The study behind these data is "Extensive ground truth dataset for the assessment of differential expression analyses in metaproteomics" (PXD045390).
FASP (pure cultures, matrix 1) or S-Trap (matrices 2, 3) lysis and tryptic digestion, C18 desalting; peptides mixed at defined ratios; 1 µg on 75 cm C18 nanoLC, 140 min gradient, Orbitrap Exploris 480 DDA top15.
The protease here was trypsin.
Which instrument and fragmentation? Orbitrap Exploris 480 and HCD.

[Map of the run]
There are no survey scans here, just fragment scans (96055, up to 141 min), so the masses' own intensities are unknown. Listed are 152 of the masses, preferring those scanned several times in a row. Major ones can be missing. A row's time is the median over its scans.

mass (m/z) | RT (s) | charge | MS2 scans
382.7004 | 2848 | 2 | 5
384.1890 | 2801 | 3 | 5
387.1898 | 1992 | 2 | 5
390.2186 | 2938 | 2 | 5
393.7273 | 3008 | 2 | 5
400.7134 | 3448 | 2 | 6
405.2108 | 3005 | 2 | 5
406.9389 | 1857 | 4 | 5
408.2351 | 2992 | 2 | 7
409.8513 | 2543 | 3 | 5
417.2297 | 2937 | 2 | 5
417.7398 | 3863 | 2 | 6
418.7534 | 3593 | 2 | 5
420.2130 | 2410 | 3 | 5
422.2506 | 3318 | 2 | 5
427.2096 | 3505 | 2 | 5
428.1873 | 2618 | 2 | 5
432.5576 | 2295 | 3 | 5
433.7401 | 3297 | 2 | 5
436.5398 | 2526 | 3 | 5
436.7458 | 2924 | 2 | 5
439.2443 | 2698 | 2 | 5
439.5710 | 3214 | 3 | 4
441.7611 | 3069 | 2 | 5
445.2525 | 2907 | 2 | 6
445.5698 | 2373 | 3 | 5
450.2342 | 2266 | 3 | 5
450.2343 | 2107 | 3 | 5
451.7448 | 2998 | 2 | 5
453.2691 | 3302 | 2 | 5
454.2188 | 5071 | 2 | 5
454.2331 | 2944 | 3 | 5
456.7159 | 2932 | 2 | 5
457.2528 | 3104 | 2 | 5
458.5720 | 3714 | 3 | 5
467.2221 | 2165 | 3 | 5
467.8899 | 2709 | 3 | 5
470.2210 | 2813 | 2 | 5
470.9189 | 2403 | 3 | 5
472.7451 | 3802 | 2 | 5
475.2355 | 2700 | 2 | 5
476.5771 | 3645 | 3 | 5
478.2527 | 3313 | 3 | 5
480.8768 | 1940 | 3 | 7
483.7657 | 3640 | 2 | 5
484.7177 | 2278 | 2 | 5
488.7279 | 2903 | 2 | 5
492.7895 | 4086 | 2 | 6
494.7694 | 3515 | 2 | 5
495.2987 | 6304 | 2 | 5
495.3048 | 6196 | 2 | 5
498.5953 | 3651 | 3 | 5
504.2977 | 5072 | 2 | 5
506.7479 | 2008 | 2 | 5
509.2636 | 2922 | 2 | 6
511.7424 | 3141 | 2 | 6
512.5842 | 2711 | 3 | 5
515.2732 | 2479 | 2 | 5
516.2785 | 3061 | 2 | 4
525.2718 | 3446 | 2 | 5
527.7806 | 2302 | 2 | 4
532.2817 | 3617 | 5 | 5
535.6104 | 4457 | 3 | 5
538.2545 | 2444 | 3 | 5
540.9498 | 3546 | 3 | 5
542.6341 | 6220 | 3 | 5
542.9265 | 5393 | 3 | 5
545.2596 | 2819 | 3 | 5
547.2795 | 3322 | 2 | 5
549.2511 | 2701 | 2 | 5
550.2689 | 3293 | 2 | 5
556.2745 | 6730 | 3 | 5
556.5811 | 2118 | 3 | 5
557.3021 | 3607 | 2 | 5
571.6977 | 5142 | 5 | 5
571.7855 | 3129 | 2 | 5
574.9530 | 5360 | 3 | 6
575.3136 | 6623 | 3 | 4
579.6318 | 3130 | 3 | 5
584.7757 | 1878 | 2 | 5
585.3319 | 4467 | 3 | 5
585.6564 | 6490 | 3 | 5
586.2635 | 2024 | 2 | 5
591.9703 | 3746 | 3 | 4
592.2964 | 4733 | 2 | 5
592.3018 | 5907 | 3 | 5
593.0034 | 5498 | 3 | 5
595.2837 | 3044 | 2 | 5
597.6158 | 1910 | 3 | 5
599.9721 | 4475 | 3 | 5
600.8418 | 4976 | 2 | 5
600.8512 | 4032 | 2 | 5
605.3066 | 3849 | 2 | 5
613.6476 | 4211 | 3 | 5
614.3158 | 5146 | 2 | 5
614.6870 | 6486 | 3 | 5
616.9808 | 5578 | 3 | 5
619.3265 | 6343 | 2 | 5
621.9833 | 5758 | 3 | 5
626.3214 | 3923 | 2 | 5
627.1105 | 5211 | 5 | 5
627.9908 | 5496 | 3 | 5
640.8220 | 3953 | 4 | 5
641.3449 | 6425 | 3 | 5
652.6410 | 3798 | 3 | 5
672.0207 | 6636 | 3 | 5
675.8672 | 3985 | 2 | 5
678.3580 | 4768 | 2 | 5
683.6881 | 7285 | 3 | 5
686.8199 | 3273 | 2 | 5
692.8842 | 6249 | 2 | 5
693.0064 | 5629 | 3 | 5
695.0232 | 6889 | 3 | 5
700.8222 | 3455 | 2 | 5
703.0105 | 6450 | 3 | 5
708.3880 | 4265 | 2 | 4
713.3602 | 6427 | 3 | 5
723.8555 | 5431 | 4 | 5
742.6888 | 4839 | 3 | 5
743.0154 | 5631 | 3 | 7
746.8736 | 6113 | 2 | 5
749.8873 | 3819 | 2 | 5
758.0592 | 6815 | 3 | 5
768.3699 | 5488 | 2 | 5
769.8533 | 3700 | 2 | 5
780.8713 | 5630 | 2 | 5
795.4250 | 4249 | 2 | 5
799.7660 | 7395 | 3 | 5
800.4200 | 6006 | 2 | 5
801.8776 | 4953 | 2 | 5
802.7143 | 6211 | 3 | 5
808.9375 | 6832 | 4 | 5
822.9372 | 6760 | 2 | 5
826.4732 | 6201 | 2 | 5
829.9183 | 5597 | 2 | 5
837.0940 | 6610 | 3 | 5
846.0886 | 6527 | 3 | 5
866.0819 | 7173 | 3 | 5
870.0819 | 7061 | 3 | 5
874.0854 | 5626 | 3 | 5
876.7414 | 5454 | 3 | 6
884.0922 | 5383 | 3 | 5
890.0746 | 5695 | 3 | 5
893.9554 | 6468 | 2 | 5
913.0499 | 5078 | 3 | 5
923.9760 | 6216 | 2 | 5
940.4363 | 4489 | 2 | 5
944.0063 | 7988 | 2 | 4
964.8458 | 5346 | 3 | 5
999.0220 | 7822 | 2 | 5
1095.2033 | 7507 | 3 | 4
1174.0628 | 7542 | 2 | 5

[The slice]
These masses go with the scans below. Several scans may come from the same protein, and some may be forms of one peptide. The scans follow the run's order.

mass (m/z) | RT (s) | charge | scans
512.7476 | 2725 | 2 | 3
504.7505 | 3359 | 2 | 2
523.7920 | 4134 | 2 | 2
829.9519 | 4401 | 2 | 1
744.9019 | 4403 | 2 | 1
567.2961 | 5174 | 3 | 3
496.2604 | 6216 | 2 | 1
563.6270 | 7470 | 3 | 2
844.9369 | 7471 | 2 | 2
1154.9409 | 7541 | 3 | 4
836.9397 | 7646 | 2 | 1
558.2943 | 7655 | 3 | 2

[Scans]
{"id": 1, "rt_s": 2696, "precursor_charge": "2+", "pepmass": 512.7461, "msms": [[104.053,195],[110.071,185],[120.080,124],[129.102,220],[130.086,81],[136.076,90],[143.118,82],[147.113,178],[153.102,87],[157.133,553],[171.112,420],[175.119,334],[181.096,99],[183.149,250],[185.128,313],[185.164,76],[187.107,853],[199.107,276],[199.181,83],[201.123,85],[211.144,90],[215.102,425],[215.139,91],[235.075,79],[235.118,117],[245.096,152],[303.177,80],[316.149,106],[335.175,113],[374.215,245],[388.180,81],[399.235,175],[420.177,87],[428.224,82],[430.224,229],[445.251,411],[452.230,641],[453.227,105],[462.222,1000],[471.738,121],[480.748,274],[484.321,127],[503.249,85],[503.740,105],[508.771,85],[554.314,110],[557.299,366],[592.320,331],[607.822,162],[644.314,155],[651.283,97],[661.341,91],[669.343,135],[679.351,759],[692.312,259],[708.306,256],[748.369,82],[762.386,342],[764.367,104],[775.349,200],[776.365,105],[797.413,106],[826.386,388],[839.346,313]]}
Shortlist:
- TPM(+15.99)SFAGAAR | 0.99
Protein: Uncharacterized protein (RL1150, Q1MK61, Rhizobium johnstonii)
Matched peaks: y9^2 at 462.22; y7 at 679.35; a2 at 171.11; y5 at 445.25; y8 at 826.39; y8-CH4SO at 762.39; y1 at 175.12; y6 at 592.32; b2 at 199.11; parent-CH4SO^2 at 480.75; b7 at 708.31; y4 at 374.22; y9-CH4SO^2 at 430.22; immonium M at 104.05; immonium F at 120.08; parent-H2O^2 at 503.74; b2-H2O at 181.10; b6 at 651.28; y7-H2O at 661.34; y5-NH3 at 428.22

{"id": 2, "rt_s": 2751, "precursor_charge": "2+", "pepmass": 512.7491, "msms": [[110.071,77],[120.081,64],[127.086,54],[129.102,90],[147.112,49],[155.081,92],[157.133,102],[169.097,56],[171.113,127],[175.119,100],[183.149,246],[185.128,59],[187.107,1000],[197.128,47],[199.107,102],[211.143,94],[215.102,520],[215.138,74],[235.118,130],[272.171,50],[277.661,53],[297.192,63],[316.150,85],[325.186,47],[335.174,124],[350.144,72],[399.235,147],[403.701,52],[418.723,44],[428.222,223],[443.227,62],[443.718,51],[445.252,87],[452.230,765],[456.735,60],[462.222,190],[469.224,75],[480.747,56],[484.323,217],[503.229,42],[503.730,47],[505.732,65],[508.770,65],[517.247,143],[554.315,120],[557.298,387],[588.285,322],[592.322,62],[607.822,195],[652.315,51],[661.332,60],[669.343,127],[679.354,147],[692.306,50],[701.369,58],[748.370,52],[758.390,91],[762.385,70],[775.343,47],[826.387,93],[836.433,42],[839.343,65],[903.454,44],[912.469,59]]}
Same precursor as scan 1. Recurring here: that scan's b2, y1, y5, y6, y7, y8 and y9^2.
Shortlist:
- TPM(+15.99)SFAGAAR | 0.99
Protein: Uncharacterized protein (RL1150, Q1MK61, Rhizobium johnstonii)
Matched peaks: y5-NH3 at 428.22; y9^2 at 462.22; y7 at 679.35; a2 at 171.11; b2 at 199.11; y1 at 175.12; y8 at 826.39; y5 at 445.25; y8-CH4SO at 762.39; immonium F at 120.08; y6 at 592.32; parent-CH4SO^2 at 480.75
Probably co-isolated: IGPGIAGGNNR/2 at m/z 513.28, with b4 at 325.19; y5 at 517.25; y6 at 588.29; y7 at 701.37; y8 at 758.39; y10 at 912.47

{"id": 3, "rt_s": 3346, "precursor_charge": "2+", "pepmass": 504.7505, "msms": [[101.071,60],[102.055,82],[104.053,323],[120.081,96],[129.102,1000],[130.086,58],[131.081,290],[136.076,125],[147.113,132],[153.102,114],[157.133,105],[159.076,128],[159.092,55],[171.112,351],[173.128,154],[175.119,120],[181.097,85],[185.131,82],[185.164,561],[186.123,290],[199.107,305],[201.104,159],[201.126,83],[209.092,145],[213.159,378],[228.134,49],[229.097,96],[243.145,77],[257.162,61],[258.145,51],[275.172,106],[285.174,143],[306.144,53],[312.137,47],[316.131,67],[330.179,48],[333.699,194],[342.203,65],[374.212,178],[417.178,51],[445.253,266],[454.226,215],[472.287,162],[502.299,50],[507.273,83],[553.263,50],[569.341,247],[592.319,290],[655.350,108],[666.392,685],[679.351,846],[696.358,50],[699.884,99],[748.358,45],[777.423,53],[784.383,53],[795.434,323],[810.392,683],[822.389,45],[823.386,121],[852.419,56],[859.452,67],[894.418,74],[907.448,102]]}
Compared with scan 1, the neutral mass is about 15.99 Da lighter. Recurring here: scan 1's b2, y1, y4, y5, y6 and y7. Shifted by that mass, divided by the ion's charge: scan 1's y8 to 810.39, y9^2 to 454.23.
Shortlist:
- TPMSFAGAAR | 0.99
Protein: Uncharacterized protein (RL1150, Q1MK61, Rhizobium johnstonii)
Matched peaks: y7 at 679.35; y8 at 810.39; a2 at 171.11; immonium M at 104.05; b2 at 199.11; y6 at 592.32; y5 at 445.25; y9^2 at 454.23; y4 at 374.21; y1 at 175.12; y9 at 907.45; immonium F at 120.08; b2-H2O at 181.10; int PMS at 316.13; int SFA at 306.14; b4 at 417.18; b3-H2O at 312.14

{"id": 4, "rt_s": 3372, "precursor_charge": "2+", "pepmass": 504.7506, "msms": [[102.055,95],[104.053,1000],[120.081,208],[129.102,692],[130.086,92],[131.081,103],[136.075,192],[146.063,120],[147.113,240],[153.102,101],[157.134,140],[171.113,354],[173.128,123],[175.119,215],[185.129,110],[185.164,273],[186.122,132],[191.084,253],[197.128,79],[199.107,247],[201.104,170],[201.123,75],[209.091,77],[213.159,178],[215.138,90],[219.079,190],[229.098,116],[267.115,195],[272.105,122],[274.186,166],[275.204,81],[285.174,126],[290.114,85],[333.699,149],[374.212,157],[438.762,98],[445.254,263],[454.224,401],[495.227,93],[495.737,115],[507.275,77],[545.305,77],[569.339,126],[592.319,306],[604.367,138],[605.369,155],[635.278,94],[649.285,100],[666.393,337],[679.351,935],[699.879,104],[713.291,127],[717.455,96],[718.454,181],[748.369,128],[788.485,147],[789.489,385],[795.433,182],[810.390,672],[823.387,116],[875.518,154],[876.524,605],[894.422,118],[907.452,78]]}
Same precursor as scan 3 and at about the same time. The peaks in common include that scan's b2, y1, y4, y5, y6, y7, y8 and y9^2.
Shortlist:
- TPMSFAGAAR | 0.99
Protein: Uncharacterized protein (RL1150, Q1MK61, Rhizobium johnstonii)
Matched peaks: immonium M at 104.05; y7 at 679.35; y8 at 810.39; y9^2 at 454.22; a2 at 171.11; y6 at 592.32; y5 at 445.25; b2 at 199.11; y1 at 175.12; immonium F at 120.08; y4 at 374.21; b6 at 635.28

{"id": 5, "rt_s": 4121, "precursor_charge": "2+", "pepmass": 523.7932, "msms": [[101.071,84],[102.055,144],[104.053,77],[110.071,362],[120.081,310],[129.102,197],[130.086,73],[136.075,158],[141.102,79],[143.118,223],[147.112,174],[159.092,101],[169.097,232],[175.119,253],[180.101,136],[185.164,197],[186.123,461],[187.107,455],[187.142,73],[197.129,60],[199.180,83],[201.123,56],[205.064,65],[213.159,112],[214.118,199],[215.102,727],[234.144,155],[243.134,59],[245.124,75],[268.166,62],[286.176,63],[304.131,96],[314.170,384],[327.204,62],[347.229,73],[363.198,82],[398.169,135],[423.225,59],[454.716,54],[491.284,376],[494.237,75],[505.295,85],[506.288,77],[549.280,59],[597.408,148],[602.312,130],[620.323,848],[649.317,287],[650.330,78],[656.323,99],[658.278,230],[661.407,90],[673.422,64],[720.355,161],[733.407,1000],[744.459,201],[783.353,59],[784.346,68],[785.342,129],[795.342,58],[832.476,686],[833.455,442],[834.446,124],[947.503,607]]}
Shortlist:
- VDVLEGSLSK | 0.90
Protein: Uncharacterized protein (RL1150, Q1MK61, Rhizobium johnstonii)
Matched peaks: y7 at 733.41; y6 at 620.32; b2 at 215.10; y8 at 832.48; y9 at 947.50; a2 at 187.11; b3 at 314.17; y5 at 491.28; y1-H2O at 129.10; int VL-CO at 185.16; y1 at 147.11; y2 at 234.14; immonium E at 102.06; y6-H2O at 602.31; int VL at 213.16; y3 at 347.23; y1-NH3 at 130.09; a3 at 286.18; int LE at 243.13; int SL at 201.12
Probably co-isolated: NVLAPEFEK/2 at m/z 523.78, with b2 at 214.12; b3 at 327.20; y3 at 423.23; y5 at 649.32; y6 at 720.36

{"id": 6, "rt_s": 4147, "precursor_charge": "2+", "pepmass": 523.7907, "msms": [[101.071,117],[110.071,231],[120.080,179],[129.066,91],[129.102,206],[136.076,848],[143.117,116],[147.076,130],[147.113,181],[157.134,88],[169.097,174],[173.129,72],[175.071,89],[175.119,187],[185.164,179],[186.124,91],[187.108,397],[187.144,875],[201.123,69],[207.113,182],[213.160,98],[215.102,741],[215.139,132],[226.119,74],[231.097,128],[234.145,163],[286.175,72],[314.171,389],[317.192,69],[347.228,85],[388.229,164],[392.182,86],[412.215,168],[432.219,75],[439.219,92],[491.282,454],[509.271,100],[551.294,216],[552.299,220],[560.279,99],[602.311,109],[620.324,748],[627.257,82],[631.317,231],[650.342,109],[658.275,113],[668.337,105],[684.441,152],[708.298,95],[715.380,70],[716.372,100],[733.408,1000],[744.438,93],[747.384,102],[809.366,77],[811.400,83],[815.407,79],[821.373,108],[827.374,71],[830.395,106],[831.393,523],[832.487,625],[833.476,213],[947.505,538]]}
The same precursor as scan 5 and at about the same time. The peaks in common include that scan's b3, y1, y2, y3, y5, y6, y7 and y9.
Shortlist:
- VDVLEGSLSK | 0.99
Protein: Uncharacterized protein (RL1150, Q1MK61, Rhizobium johnstonii)
Matched peaks: y7 at 733.41; y6 at 620.32; b2 at 215.10; y9 at 947.51; y5 at 491.28; a2 at 187.11; b3 at 314.17; y1-H2O at 129.10; y1 at 147.11; int VL-CO at 185.16; y2 at 234.15; y6-H2O at 602.31; int VL at 213.16; y3 at 347.23; int SL-CO at 173.13; a3 at 286.18; int SL at 201.12
Probably co-isolated: GHM(+15.99)DGLLSIAQAGER/3 at m/z 524.26, with y1 at 175.12; y4 at 432.22; y5 at 560.28; b6 at 627.26; y6 at 631.32; b8 at 827.37

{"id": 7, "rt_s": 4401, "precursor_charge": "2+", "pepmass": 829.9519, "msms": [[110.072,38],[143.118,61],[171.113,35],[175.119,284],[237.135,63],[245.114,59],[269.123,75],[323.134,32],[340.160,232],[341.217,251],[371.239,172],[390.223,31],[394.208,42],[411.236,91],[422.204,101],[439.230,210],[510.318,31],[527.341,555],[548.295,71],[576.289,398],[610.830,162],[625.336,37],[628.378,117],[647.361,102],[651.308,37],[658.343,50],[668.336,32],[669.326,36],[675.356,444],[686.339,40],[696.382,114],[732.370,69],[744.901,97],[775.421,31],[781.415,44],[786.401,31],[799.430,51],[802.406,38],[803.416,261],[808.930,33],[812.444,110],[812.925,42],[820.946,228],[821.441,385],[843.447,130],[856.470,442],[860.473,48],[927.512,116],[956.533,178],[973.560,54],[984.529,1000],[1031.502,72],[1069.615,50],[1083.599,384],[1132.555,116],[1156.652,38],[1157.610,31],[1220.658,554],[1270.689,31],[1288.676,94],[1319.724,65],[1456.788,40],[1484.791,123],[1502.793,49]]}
Shortlist:
- GISNNSILFADRPVR | 0.90
Protein: Uncharacterized protein (RL1150, Q1MK61, Rhizobium johnstonii)
Matched peaks: y4 at 527.34; parent-NH3^2 at 821.44; y1 at 175.12; parent-H2O^2 at 820.95; y8-NH3 at 956.53; y3 at 371.24; y7-NH3 at 843.45; b14 at 1484.79; b11 at 1132.56; y6-NH3 at 696.38; y13^2 at 744.90; b12 at 1288.68; a2 at 143.12; y8 at 973.56; b8 at 799.43; y9-NH3 at 1069.62; y7 at 860.47; b8-H2O at 781.42; b7 at 686.34; a14 at 1456.79; y10-NH3 at 1156.65; y5-NH3 at 625.34; b7-NH3 at 669.33; b2 at 171.11; b7-H2O at 668.34; y11-NH3 at 1270.69; y4-NH3 at 510.32

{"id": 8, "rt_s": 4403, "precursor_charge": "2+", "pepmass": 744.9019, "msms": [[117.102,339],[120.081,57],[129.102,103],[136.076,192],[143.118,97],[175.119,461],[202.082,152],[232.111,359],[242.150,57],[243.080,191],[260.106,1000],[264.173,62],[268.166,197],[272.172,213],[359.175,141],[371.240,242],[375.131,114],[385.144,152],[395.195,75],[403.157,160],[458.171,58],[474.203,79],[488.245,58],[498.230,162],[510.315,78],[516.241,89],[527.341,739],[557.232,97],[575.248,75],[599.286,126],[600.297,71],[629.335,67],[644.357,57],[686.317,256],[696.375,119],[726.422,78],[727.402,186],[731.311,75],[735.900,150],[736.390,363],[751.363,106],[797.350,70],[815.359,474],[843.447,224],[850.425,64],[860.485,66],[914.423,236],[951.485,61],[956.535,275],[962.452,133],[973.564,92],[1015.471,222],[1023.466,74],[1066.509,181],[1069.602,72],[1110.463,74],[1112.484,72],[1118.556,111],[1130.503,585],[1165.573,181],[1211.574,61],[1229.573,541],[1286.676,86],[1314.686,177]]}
Against scan 7, this peptide measures about 170.10 Da lighter. Recurring here: scan 7's y1, y3, y4, y7 and y8. Moved by the same mass: that scan's b7 to 516.24 (b5 here), b8 to 629.34 (b6 here), b11 to 962.45 (b9 here), b12 to 1118.56 (b10 here), b14 to 1314.69 (b12 here).
Shortlist:
- SNNSILFADRPVR | 0.99
Protein: Uncharacterized protein (RL1150, Q1MK61, Rhizobium johnstonii)
Matched peaks: y4 at 527.34; y1 at 175.12; parent-NH3^2 at 736.39; y8-NH3 at 956.54; y3 at 371.24; y7-NH3 at 843.45; b12 at 1314.69; b5-H2O at 498.23; b4 at 403.16; b4-H2O at 385.14; b2 at 202.08; parent-H2O^2 at 735.90; b9 at 962.45; y6-NH3 at 696.38; b10 at 1118.56; y8 at 973.56; b5 at 516.24; y4-NH3 at 510.32; y9-NH3 at 1069.60; b6 at 629.34; y7 at 860.49; a5 at 488.25; immonium F at 120.08; y11^2 at 644.36

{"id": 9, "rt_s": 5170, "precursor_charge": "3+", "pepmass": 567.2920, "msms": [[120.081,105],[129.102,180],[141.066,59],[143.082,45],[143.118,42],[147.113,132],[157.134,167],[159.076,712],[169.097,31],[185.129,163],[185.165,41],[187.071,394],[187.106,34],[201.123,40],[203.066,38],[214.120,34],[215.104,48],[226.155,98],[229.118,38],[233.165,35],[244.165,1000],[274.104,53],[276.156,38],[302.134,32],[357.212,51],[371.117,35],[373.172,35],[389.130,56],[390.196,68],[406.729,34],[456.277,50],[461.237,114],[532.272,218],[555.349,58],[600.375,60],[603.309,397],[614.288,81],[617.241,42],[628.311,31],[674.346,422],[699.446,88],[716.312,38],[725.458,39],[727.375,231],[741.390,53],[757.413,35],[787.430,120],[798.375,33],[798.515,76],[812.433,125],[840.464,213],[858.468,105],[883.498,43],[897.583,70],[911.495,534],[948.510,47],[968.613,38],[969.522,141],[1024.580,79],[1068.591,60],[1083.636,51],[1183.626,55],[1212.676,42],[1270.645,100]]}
Shortlist:
- DASDVEDAVVVLKDPK | 0.90
Protein: Uncharacterized protein (RL1150, Q1MK61, Rhizobium johnstonii)
Matched peaks: y2 at 244.17; a2 at 159.08; b2 at 187.07; y1-H2O at 129.10; y1 at 147.11; y2-H2O at 226.16; y6 at 699.45; y7 at 798.52; y8 at 897.58; y5 at 600.38; b4 at 389.13; b3 at 274.10; y10 at 1083.64; int LKD at 357.21; b6 at 617.24; y11 at 1212.68; y9 at 968.61; y14^2 at 757.41; b4-H2O at 371.12; int ASDV at 373.17; int SDV at 302.13
Probably co-isolated: VNREDLLALAAAANEK/3 at m/z 566.64, with b2 at 214.12; y2 at 276.16; y3 at 390.20; y4 at 461.24; y5 at 532.27; y6 at 603.31; b5 at 614.29; y7 at 674.35; b6 at 727.38; y8 at 787.43; y9 at 858.47; b8 at 911.50; b9 at 1024.58

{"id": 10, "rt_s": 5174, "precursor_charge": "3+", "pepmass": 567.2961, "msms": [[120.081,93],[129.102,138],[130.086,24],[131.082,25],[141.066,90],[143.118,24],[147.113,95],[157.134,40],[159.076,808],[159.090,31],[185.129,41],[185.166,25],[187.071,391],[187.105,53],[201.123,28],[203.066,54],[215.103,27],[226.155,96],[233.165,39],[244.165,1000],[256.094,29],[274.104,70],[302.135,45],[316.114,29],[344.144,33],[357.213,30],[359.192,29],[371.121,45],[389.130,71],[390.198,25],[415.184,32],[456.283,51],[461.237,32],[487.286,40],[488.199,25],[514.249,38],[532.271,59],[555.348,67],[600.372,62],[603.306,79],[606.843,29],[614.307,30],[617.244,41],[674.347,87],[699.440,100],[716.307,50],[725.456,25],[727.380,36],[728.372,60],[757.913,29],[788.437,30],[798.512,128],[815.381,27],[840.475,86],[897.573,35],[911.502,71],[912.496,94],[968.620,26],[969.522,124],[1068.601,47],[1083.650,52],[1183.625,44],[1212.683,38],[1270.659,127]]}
The same precursor as scan 9 and at about the same time. Recurring here: scan 9's y2, y5, y6, y7, y8, y9, y10 and y11.
Shortlist:
- DASDVEDAVVVLKDPK | 0.99
Protein: Uncharacterized protein (RL1150, Q1MK61, Rhizobium johnstonii)
Matched peaks: y2 at 244.17; a2 at 159.08; b2 at 187.07; y1-H2O at 129.10; y7 at 798.51; y6 at 699.44; y2-H2O at 226.16; y1 at 147.11; b4 at 389.13; b3 at 274.10; y5 at 600.37; int SD at 203.07; y10 at 1083.65; int VLKD at 456.28; b4-H2O at 371.12; int SDV at 302.14; b6 at 617.24; y4 at 487.29; y11 at 1212.68; y8 at 897.57; int DVE at 344.14; int VEDA at 415.18; int LKD at 357.21; int EDA at 316.11; y3 at 359.19; b3-H2O at 256.09; y11^2 at 606.84; int DV at 215.10; y9 at 968.62; b5 at 488.20; y1-NH3 at 130.09
Probably co-isolated: VNREDLLALAAAANEK/3 at m/z 566.64, with y3 at 390.20; y4 at 461.24; y5 at 532.27; y6 at 603.31; y7 at 674.35

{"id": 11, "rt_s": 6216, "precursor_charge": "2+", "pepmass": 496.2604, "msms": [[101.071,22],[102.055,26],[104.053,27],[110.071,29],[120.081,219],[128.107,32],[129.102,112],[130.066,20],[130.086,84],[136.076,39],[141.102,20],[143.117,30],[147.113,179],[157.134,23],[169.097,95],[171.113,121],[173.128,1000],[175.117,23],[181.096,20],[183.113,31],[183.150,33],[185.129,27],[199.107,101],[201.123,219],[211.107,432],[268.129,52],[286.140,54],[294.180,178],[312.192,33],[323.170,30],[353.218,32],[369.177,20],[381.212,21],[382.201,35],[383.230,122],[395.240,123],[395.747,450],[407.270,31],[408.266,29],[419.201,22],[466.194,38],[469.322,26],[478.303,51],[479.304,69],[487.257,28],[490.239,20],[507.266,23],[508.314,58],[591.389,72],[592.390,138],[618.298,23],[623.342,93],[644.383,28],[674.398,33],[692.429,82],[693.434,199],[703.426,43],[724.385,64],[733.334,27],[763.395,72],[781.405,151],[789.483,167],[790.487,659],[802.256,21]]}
Shortlist:
- LN(-17.03)GTDLTFK | 0.75
Protein: Uncharacterized protein (RL1150, Q1MK61, Rhizobium johnstonii), if the peptide is right
Matched peaks: b2 at 211.11; immonium F at 120.08; y1 at 147.11; y2 at 294.18; y7 at 781.41; y1-H2O at 129.10; y5 at 623.34; y1-NH3 at 130.09; y7-H2O at 763.40; y6 at 724.39; y4 at 508.31; b3 at 268.13; b5-H2O at 466.19; y7-H2O^2 at 382.20; a2 at 183.11; parent-H2O^2 at 487.26; b4 at 369.18

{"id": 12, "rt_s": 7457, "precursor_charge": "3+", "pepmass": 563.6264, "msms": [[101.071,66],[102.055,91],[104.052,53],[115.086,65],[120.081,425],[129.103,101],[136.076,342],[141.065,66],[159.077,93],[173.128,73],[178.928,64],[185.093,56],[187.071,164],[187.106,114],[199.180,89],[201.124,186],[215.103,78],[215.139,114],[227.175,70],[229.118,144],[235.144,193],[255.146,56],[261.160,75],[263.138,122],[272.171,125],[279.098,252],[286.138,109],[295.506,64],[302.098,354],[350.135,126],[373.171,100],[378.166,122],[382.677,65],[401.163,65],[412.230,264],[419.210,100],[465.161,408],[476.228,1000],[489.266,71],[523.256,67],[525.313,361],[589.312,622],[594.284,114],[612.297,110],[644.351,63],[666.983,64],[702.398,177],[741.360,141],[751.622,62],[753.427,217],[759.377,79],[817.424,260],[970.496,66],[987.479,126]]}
Shortlist:
- ADGPASIFIDIIGM(+15.99)PR | 0.99
Protein: Uncharacterized protein (RL1150, Q1MK61, Rhizobium johnstonii)
Matched peaks: y4 at 476.23; y5 at 589.31; immonium F at 120.08; y5-CH4SO at 525.31; y4-CH4SO at 412.23; y7 at 817.42; y7-CH4SO at 753.43; int SI at 201.12; y6 at 702.40; b2 at 187.07; int ID at 229.12; b8-H2O at 741.36; b10 at 987.48; y2 at 272.17; b7-H2O at 594.28; b7 at 612.30; y3 at 419.21; a2 at 159.08; int II-CO at 199.18; int IF at 261.16; int SI-CO at 173.13; int II at 227.18; y2-NH3 at 255.15; immonium M at 104.05

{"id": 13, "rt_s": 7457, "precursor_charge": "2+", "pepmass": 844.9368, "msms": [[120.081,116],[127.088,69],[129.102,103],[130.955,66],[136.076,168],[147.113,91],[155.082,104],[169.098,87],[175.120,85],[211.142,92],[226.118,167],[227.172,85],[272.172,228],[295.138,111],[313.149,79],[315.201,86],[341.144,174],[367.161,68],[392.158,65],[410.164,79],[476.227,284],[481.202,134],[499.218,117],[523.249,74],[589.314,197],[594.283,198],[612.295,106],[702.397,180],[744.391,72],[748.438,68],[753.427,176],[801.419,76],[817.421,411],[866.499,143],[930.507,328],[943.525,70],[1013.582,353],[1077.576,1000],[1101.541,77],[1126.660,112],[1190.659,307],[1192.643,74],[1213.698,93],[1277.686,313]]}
The same neutral mass as scan 12, in a different charge state and at about the same time. Recurring here: scan 12's b7, y2, y4, y5, y6 and y7.
Shortlist:
- ADGPASIFIDIIGM(+15.99)PR | 0.99
Protein: Uncharacterized protein (RL1150, Q1MK61, Rhizobium johnstonii)
Matched peaks: y9 at 1077.58; y7 at 817.42; y9-CH4SO at 1013.58; y8 at 930.51; y11 at 1277.69; y10 at 1190.66; y4 at 476.23; y2 at 272.17; b7-H2O at 594.28; y5 at 589.31; y6 at 702.40; y7-CH4SO at 753.43; b4 at 341.14; int GPA at 226.12; b6-H2O at 481.20; b6 at 499.22; immonium F at 120.08; y10-CH4SO at 1126.66; b7 at 612.30; int GP at 155.08; y11-CH4SO at 1213.70; int PA at 169.10; y1 at 175.12; a4 at 313.15; int GP-CO at 127.09

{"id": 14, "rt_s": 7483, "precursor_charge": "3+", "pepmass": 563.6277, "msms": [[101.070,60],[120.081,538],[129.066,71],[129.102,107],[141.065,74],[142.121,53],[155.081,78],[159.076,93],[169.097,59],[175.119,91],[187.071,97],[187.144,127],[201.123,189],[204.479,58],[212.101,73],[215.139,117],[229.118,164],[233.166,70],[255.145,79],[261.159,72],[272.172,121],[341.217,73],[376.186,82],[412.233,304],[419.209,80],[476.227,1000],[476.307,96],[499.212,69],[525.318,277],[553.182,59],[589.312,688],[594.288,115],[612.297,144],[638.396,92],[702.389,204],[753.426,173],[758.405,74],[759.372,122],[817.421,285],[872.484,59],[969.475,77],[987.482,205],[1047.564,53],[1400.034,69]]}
Same neutral mass as scan 13, at another charge and at about the same time. Shared peaks include that scan's b6, b7, y1, y2, y4, y5, y6 and y7.
Shortlist:
- ADGPASIFIDIIGM(+15.99)PR | 0.99
Protein: Uncharacterized protein (RL1150, Q1MK61, Rhizobium johnstonii)
Matched peaks: y4 at 476.23; y5 at 589.31; immonium F at 120.08; y7 at 817.42; b10 at 987.48; y6 at 702.39; int SI at 201.12; y7-CH4SO at 753.43; int ID at 229.12; b7 at 612.30; b8 at 759.37; y2 at 272.17; b7-H2O at 594.29; b2 at 187.07; a2 at 159.08; y6-CH4SO at 638.40; y1 at 175.12; int FID at 376.19; y3 at 419.21; y2-NH3 at 255.15; int GP at 155.08; b10-H2O at 969.48; int IF at 261.16; int IF-CO at 233.17; b6 at 499.21; int PA at 169.10

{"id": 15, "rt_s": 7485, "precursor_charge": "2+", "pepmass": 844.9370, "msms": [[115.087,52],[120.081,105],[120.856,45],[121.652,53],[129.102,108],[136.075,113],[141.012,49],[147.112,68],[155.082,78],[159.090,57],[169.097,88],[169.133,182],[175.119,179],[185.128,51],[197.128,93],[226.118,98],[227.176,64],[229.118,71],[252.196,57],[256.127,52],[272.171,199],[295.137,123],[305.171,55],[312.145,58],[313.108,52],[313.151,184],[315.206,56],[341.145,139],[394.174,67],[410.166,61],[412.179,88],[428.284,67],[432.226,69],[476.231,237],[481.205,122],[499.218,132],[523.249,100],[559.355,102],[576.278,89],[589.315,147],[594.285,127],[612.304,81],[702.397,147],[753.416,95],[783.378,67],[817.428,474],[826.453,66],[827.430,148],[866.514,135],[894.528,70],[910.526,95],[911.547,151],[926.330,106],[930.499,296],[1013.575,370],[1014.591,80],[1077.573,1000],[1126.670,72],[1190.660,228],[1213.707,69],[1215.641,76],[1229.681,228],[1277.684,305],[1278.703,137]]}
Same precursor as scan 13 and at about the same time. The peaks in common include that scan's y4, y5, y6, y7, y8, y9, y10 and y11.
Shortlist:
- ADGPASIFIDIIGM(+15.99)PR | 0.99
Protein: Uncharacterized protein (RL1150, Q1MK61, Rhizobium johnstonii)
Matched peaks: y9 at 1077.57; y7 at 817.43; y9-CH4SO at 1013.58; y11 at 1277.68; y8 at 930.50; y4 at 476.23; y10 at 1190.66; y2 at 272.17; a4 at 313.15; y1 at 175.12; y6 at 702.40; y5 at 589.32; b4 at 341.15; y8-CH4SO at 866.51; b6 at 499.22; b7-H2O at 594.29; b6-H2O at 481.21; immonium F at 120.08; int GPA at 226.12; int PA at 169.10; b5 at 412.18; b7 at 612.30; int GP at 155.08; int ID at 229.12; b5-H2O at 394.17; int II at 227.18; int PAS at 256.13

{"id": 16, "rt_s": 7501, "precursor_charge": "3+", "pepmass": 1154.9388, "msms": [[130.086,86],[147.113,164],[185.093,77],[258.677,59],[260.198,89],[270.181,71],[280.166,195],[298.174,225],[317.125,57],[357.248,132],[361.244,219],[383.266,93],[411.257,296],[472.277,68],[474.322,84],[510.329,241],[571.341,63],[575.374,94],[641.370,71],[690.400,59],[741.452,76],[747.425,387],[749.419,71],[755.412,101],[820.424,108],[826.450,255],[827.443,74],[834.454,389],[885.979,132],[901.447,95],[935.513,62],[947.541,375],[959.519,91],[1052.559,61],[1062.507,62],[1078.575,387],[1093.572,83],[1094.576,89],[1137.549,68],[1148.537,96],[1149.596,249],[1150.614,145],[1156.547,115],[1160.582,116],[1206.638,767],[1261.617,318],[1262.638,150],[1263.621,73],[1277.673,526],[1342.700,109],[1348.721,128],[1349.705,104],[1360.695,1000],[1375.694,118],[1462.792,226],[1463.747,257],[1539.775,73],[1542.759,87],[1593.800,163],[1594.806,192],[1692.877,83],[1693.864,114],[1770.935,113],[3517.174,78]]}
Shortlist:
- SIGTTSTQKDEIVPSLIVMNAAGAMLSGDTLTLK | 0.99
Protein: Uncharacterized protein (RL1150, Q1MK61, Rhizobium johnstonii)
Matched peaks: b13 at 1360.70; y12 at 1206.64; y13 at 1277.67; y8 at 834.45; y10 at 1078.58; y7 at 747.43; y9 at 947.54; b12 at 1261.62; int PSLI at 411.26; y11 at 1149.60; int PSLIV at 510.33; int PSL at 298.17; y3 at 361.24; int PSL-H2O at 280.17; y31-NH3^2 at 1594.81; y1 at 147.11; y16 at 1593.80; b17^2 at 885.98; y14 at 1348.72; b17 at 1770.94; b13-H2O at 1342.70; b16-H2O^2 at 820.42; b27-H2O^2 at 1349.71; b11 at 1148.54; y5 at 575.37; y2 at 260.20; b31-H2O^2 at 1542.76; y1-NH3 at 130.09; y4 at 474.32; y17 at 1692.88; b21^2 at 1093.57; int PS at 185.09; int PSLIVM at 641.37; b18^2 at 935.51; y6 at 690.40; int MNA at 317.13

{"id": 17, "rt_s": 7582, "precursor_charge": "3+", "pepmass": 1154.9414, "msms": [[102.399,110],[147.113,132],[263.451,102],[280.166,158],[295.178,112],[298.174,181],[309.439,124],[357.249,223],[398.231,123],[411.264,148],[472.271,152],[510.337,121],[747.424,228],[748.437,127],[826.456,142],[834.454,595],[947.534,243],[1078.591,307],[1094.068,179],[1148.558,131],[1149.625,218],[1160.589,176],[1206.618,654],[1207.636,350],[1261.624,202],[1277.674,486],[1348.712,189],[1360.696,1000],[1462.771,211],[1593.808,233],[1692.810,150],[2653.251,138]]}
Same precursor as scan 16. The peaks in common include scan 16's y7, y8, y9, y10, y12, y13, y14 and y16.
Shortlist:
- SIGTTSTQKDEIVPSLIVMNAAGAMLSGDTLTLK | 0.90
Protein: Uncharacterized protein (RL1150, Q1MK61, Rhizobium johnstonii)
Matched peaks: b13 at 1360.70; y12 at 1206.62; y8 at 834.45; y13 at 1277.67; y10 at 1078.59; y9 at 947.53; y16 at 1593.81; y7 at 747.42; y11 at 1149.63; y15 at 1462.77; b12 at 1261.62; y14 at 1348.71; int PSL at 298.17; int PSL-H2O at 280.17; y1 at 147.11; b11 at 1148.56

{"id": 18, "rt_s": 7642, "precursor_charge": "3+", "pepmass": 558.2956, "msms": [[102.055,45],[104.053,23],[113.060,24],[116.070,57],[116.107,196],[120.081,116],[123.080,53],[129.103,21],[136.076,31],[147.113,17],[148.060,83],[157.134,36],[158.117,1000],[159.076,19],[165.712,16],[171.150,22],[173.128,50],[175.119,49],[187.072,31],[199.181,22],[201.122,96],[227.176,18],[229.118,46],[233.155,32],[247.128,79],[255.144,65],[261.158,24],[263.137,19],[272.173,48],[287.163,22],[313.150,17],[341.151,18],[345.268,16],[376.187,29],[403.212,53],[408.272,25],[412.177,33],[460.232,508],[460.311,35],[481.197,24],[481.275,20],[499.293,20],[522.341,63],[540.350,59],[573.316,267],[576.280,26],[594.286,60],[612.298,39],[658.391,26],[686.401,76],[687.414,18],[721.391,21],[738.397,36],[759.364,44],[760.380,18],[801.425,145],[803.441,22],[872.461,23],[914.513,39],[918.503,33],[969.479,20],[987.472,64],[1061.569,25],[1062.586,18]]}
Relative to scan 12, the neutral mass is about 15.99 Da lighter. Shared peaks include scan 12's b2, b7, b10 and y2. Moved by the same mass: scan 12's y3 to 403.21, y4 to 460.23, y5 to 573.32, y6 to 686.40, y7 to 801.43.
Shortlist:
- ADGPASIFIDIIGMPR | 0.99
Protein: Uncharacterized protein (RL1150, Q1MK61, Rhizobium johnstonii)
Matched peaks: y4 at 460.23; y5 at 573.32; y7 at 801.43; immonium F at 120.08; int SI at 201.12; y6 at 686.40; y2-NH3 at 255.14; b10 at 987.47; b7-H2O at 594.29; y3 at 403.21; int SI-CO at 173.13; y1 at 175.12; y2 at 272.17; int ID at 229.12; b8 at 759.36; y8 at 914.51; b7 at 612.30; b5 at 412.18; b2 at 187.07; int FID at 376.19; y9 at 1061.57; b6-H2O at 481.20; int IF at 261.16; b9 at 872.46; immonium M at 104.05; y5^2 at 287.16; int II-CO at 199.18; b10-H2O at 969.48; a2 at 159.08; int II at 227.18; b4 at 341.15; a4 at 313.15

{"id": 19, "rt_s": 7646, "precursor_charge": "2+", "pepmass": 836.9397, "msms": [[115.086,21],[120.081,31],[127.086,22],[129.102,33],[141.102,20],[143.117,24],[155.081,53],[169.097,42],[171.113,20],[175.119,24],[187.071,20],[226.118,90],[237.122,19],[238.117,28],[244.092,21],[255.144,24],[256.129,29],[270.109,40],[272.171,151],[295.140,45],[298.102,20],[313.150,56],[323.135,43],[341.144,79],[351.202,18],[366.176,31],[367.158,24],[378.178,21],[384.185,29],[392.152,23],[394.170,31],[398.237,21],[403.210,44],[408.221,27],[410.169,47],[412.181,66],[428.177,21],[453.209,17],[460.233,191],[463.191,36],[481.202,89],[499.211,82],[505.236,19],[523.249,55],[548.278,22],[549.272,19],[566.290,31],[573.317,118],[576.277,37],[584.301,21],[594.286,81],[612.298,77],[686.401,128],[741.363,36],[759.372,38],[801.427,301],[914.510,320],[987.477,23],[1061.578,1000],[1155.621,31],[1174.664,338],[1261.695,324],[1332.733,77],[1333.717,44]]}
The same neutral mass as scan 18, in a different charge state and at about the same time. The peaks in common include that scan's y2, y3, y4, y5, y6, y7, y8 and y9.
Shortlist:
- ADGPASIFIDIIGMPR | 0.99
Protein: Uncharacterized protein (RL1150, Q1MK61, Rhizobium johnstonii)
Matched peaks: y9 at 1061.58; y10 at 1174.66; y11 at 1261.70; y8 at 914.51; y7 at 801.43; y4 at 460.23; y2 at 272.17; y6 at 686.40; y5 at 573.32; int GPA at 226.12; b6-H2O at 481.20; b6 at 499.21; b7-H2O at 594.29; b4 at 341.14; y12 at 1332.73; b7 at 612.30; b5 at 412.18; a4 at 313.15; int GP at 155.08; y3 at 403.21; b4-H2O at 323.14; int PA at 169.10; int DGP at 270.11; b8 at 759.37; b8-H2O at 741.36; immonium F at 120.08; b5-H2O at 394.17; a5 at 384.19; int PAS at 256.13; int PAS-H2O at 238.12; y2-NH3 at 255.14; int IG-CO at 143.12; y1 at 175.12; b10 at 987.48; int GP-CO at 127.09; b3 at 244.09; a7 at 584.30; int IG at 171.11; b2 at 187.07; int PA-CO at 141.10

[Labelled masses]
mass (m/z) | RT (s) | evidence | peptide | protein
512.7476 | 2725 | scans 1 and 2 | TPM(+15.99)SFAGAAR | Uncharacterized protein (Q1MK61)
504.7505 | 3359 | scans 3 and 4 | TPMSFAGAAR | Uncharacterized protein (Q1MK61)
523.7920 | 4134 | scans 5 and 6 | VDVLEGSLSK | Uncharacterized protein (Q1MK61)
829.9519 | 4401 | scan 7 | GISNNSILFADRPVR | Uncharacterized protein (Q1MK61)
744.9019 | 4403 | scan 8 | SNNSILFADRPVR | Uncharacterized protein (Q1MK61)
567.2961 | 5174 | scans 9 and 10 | DASDVEDAVVVLKDPK | Uncharacterized protein (Q1MK61)
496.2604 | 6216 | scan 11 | LN(-17.03)GTDLTFK (uncertain) | Uncharacterized protein (Q1MK61), if the peptide is right
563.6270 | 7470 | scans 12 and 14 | ADGPASIFIDIIGM(+15.99)PR | Uncharacterized protein (Q1MK61)
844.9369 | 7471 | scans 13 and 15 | ADGPASIFIDIIGM(+15.99)PR | Uncharacterized protein (Q1MK61)
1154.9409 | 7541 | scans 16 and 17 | SIGTTSTQKDEIVPSLIVMNAAGAMLSGDTLTLK | Uncharacterized protein (Q1MK61)
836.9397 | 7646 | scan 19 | ADGPASIFIDIIGMPR | Uncharacterized protein (Q1MK61)
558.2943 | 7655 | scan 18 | ADGPASIFIDIIGMPR | Uncharacterized protein (Q1MK61)

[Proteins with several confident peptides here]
- Scans 1, 2, 3, 4, 5, 6, 7, 8, 9, 10, 12, 13, 14, 15, 16, 17, 18 and 19: 7 peptides of Uncharacterized protein (RL1150, Q1MK61, Rhizobium johnstonii). These scans cover residues 38-86, 121-136 and 146-181 of its 225 residues. Scan 11 may belong here too.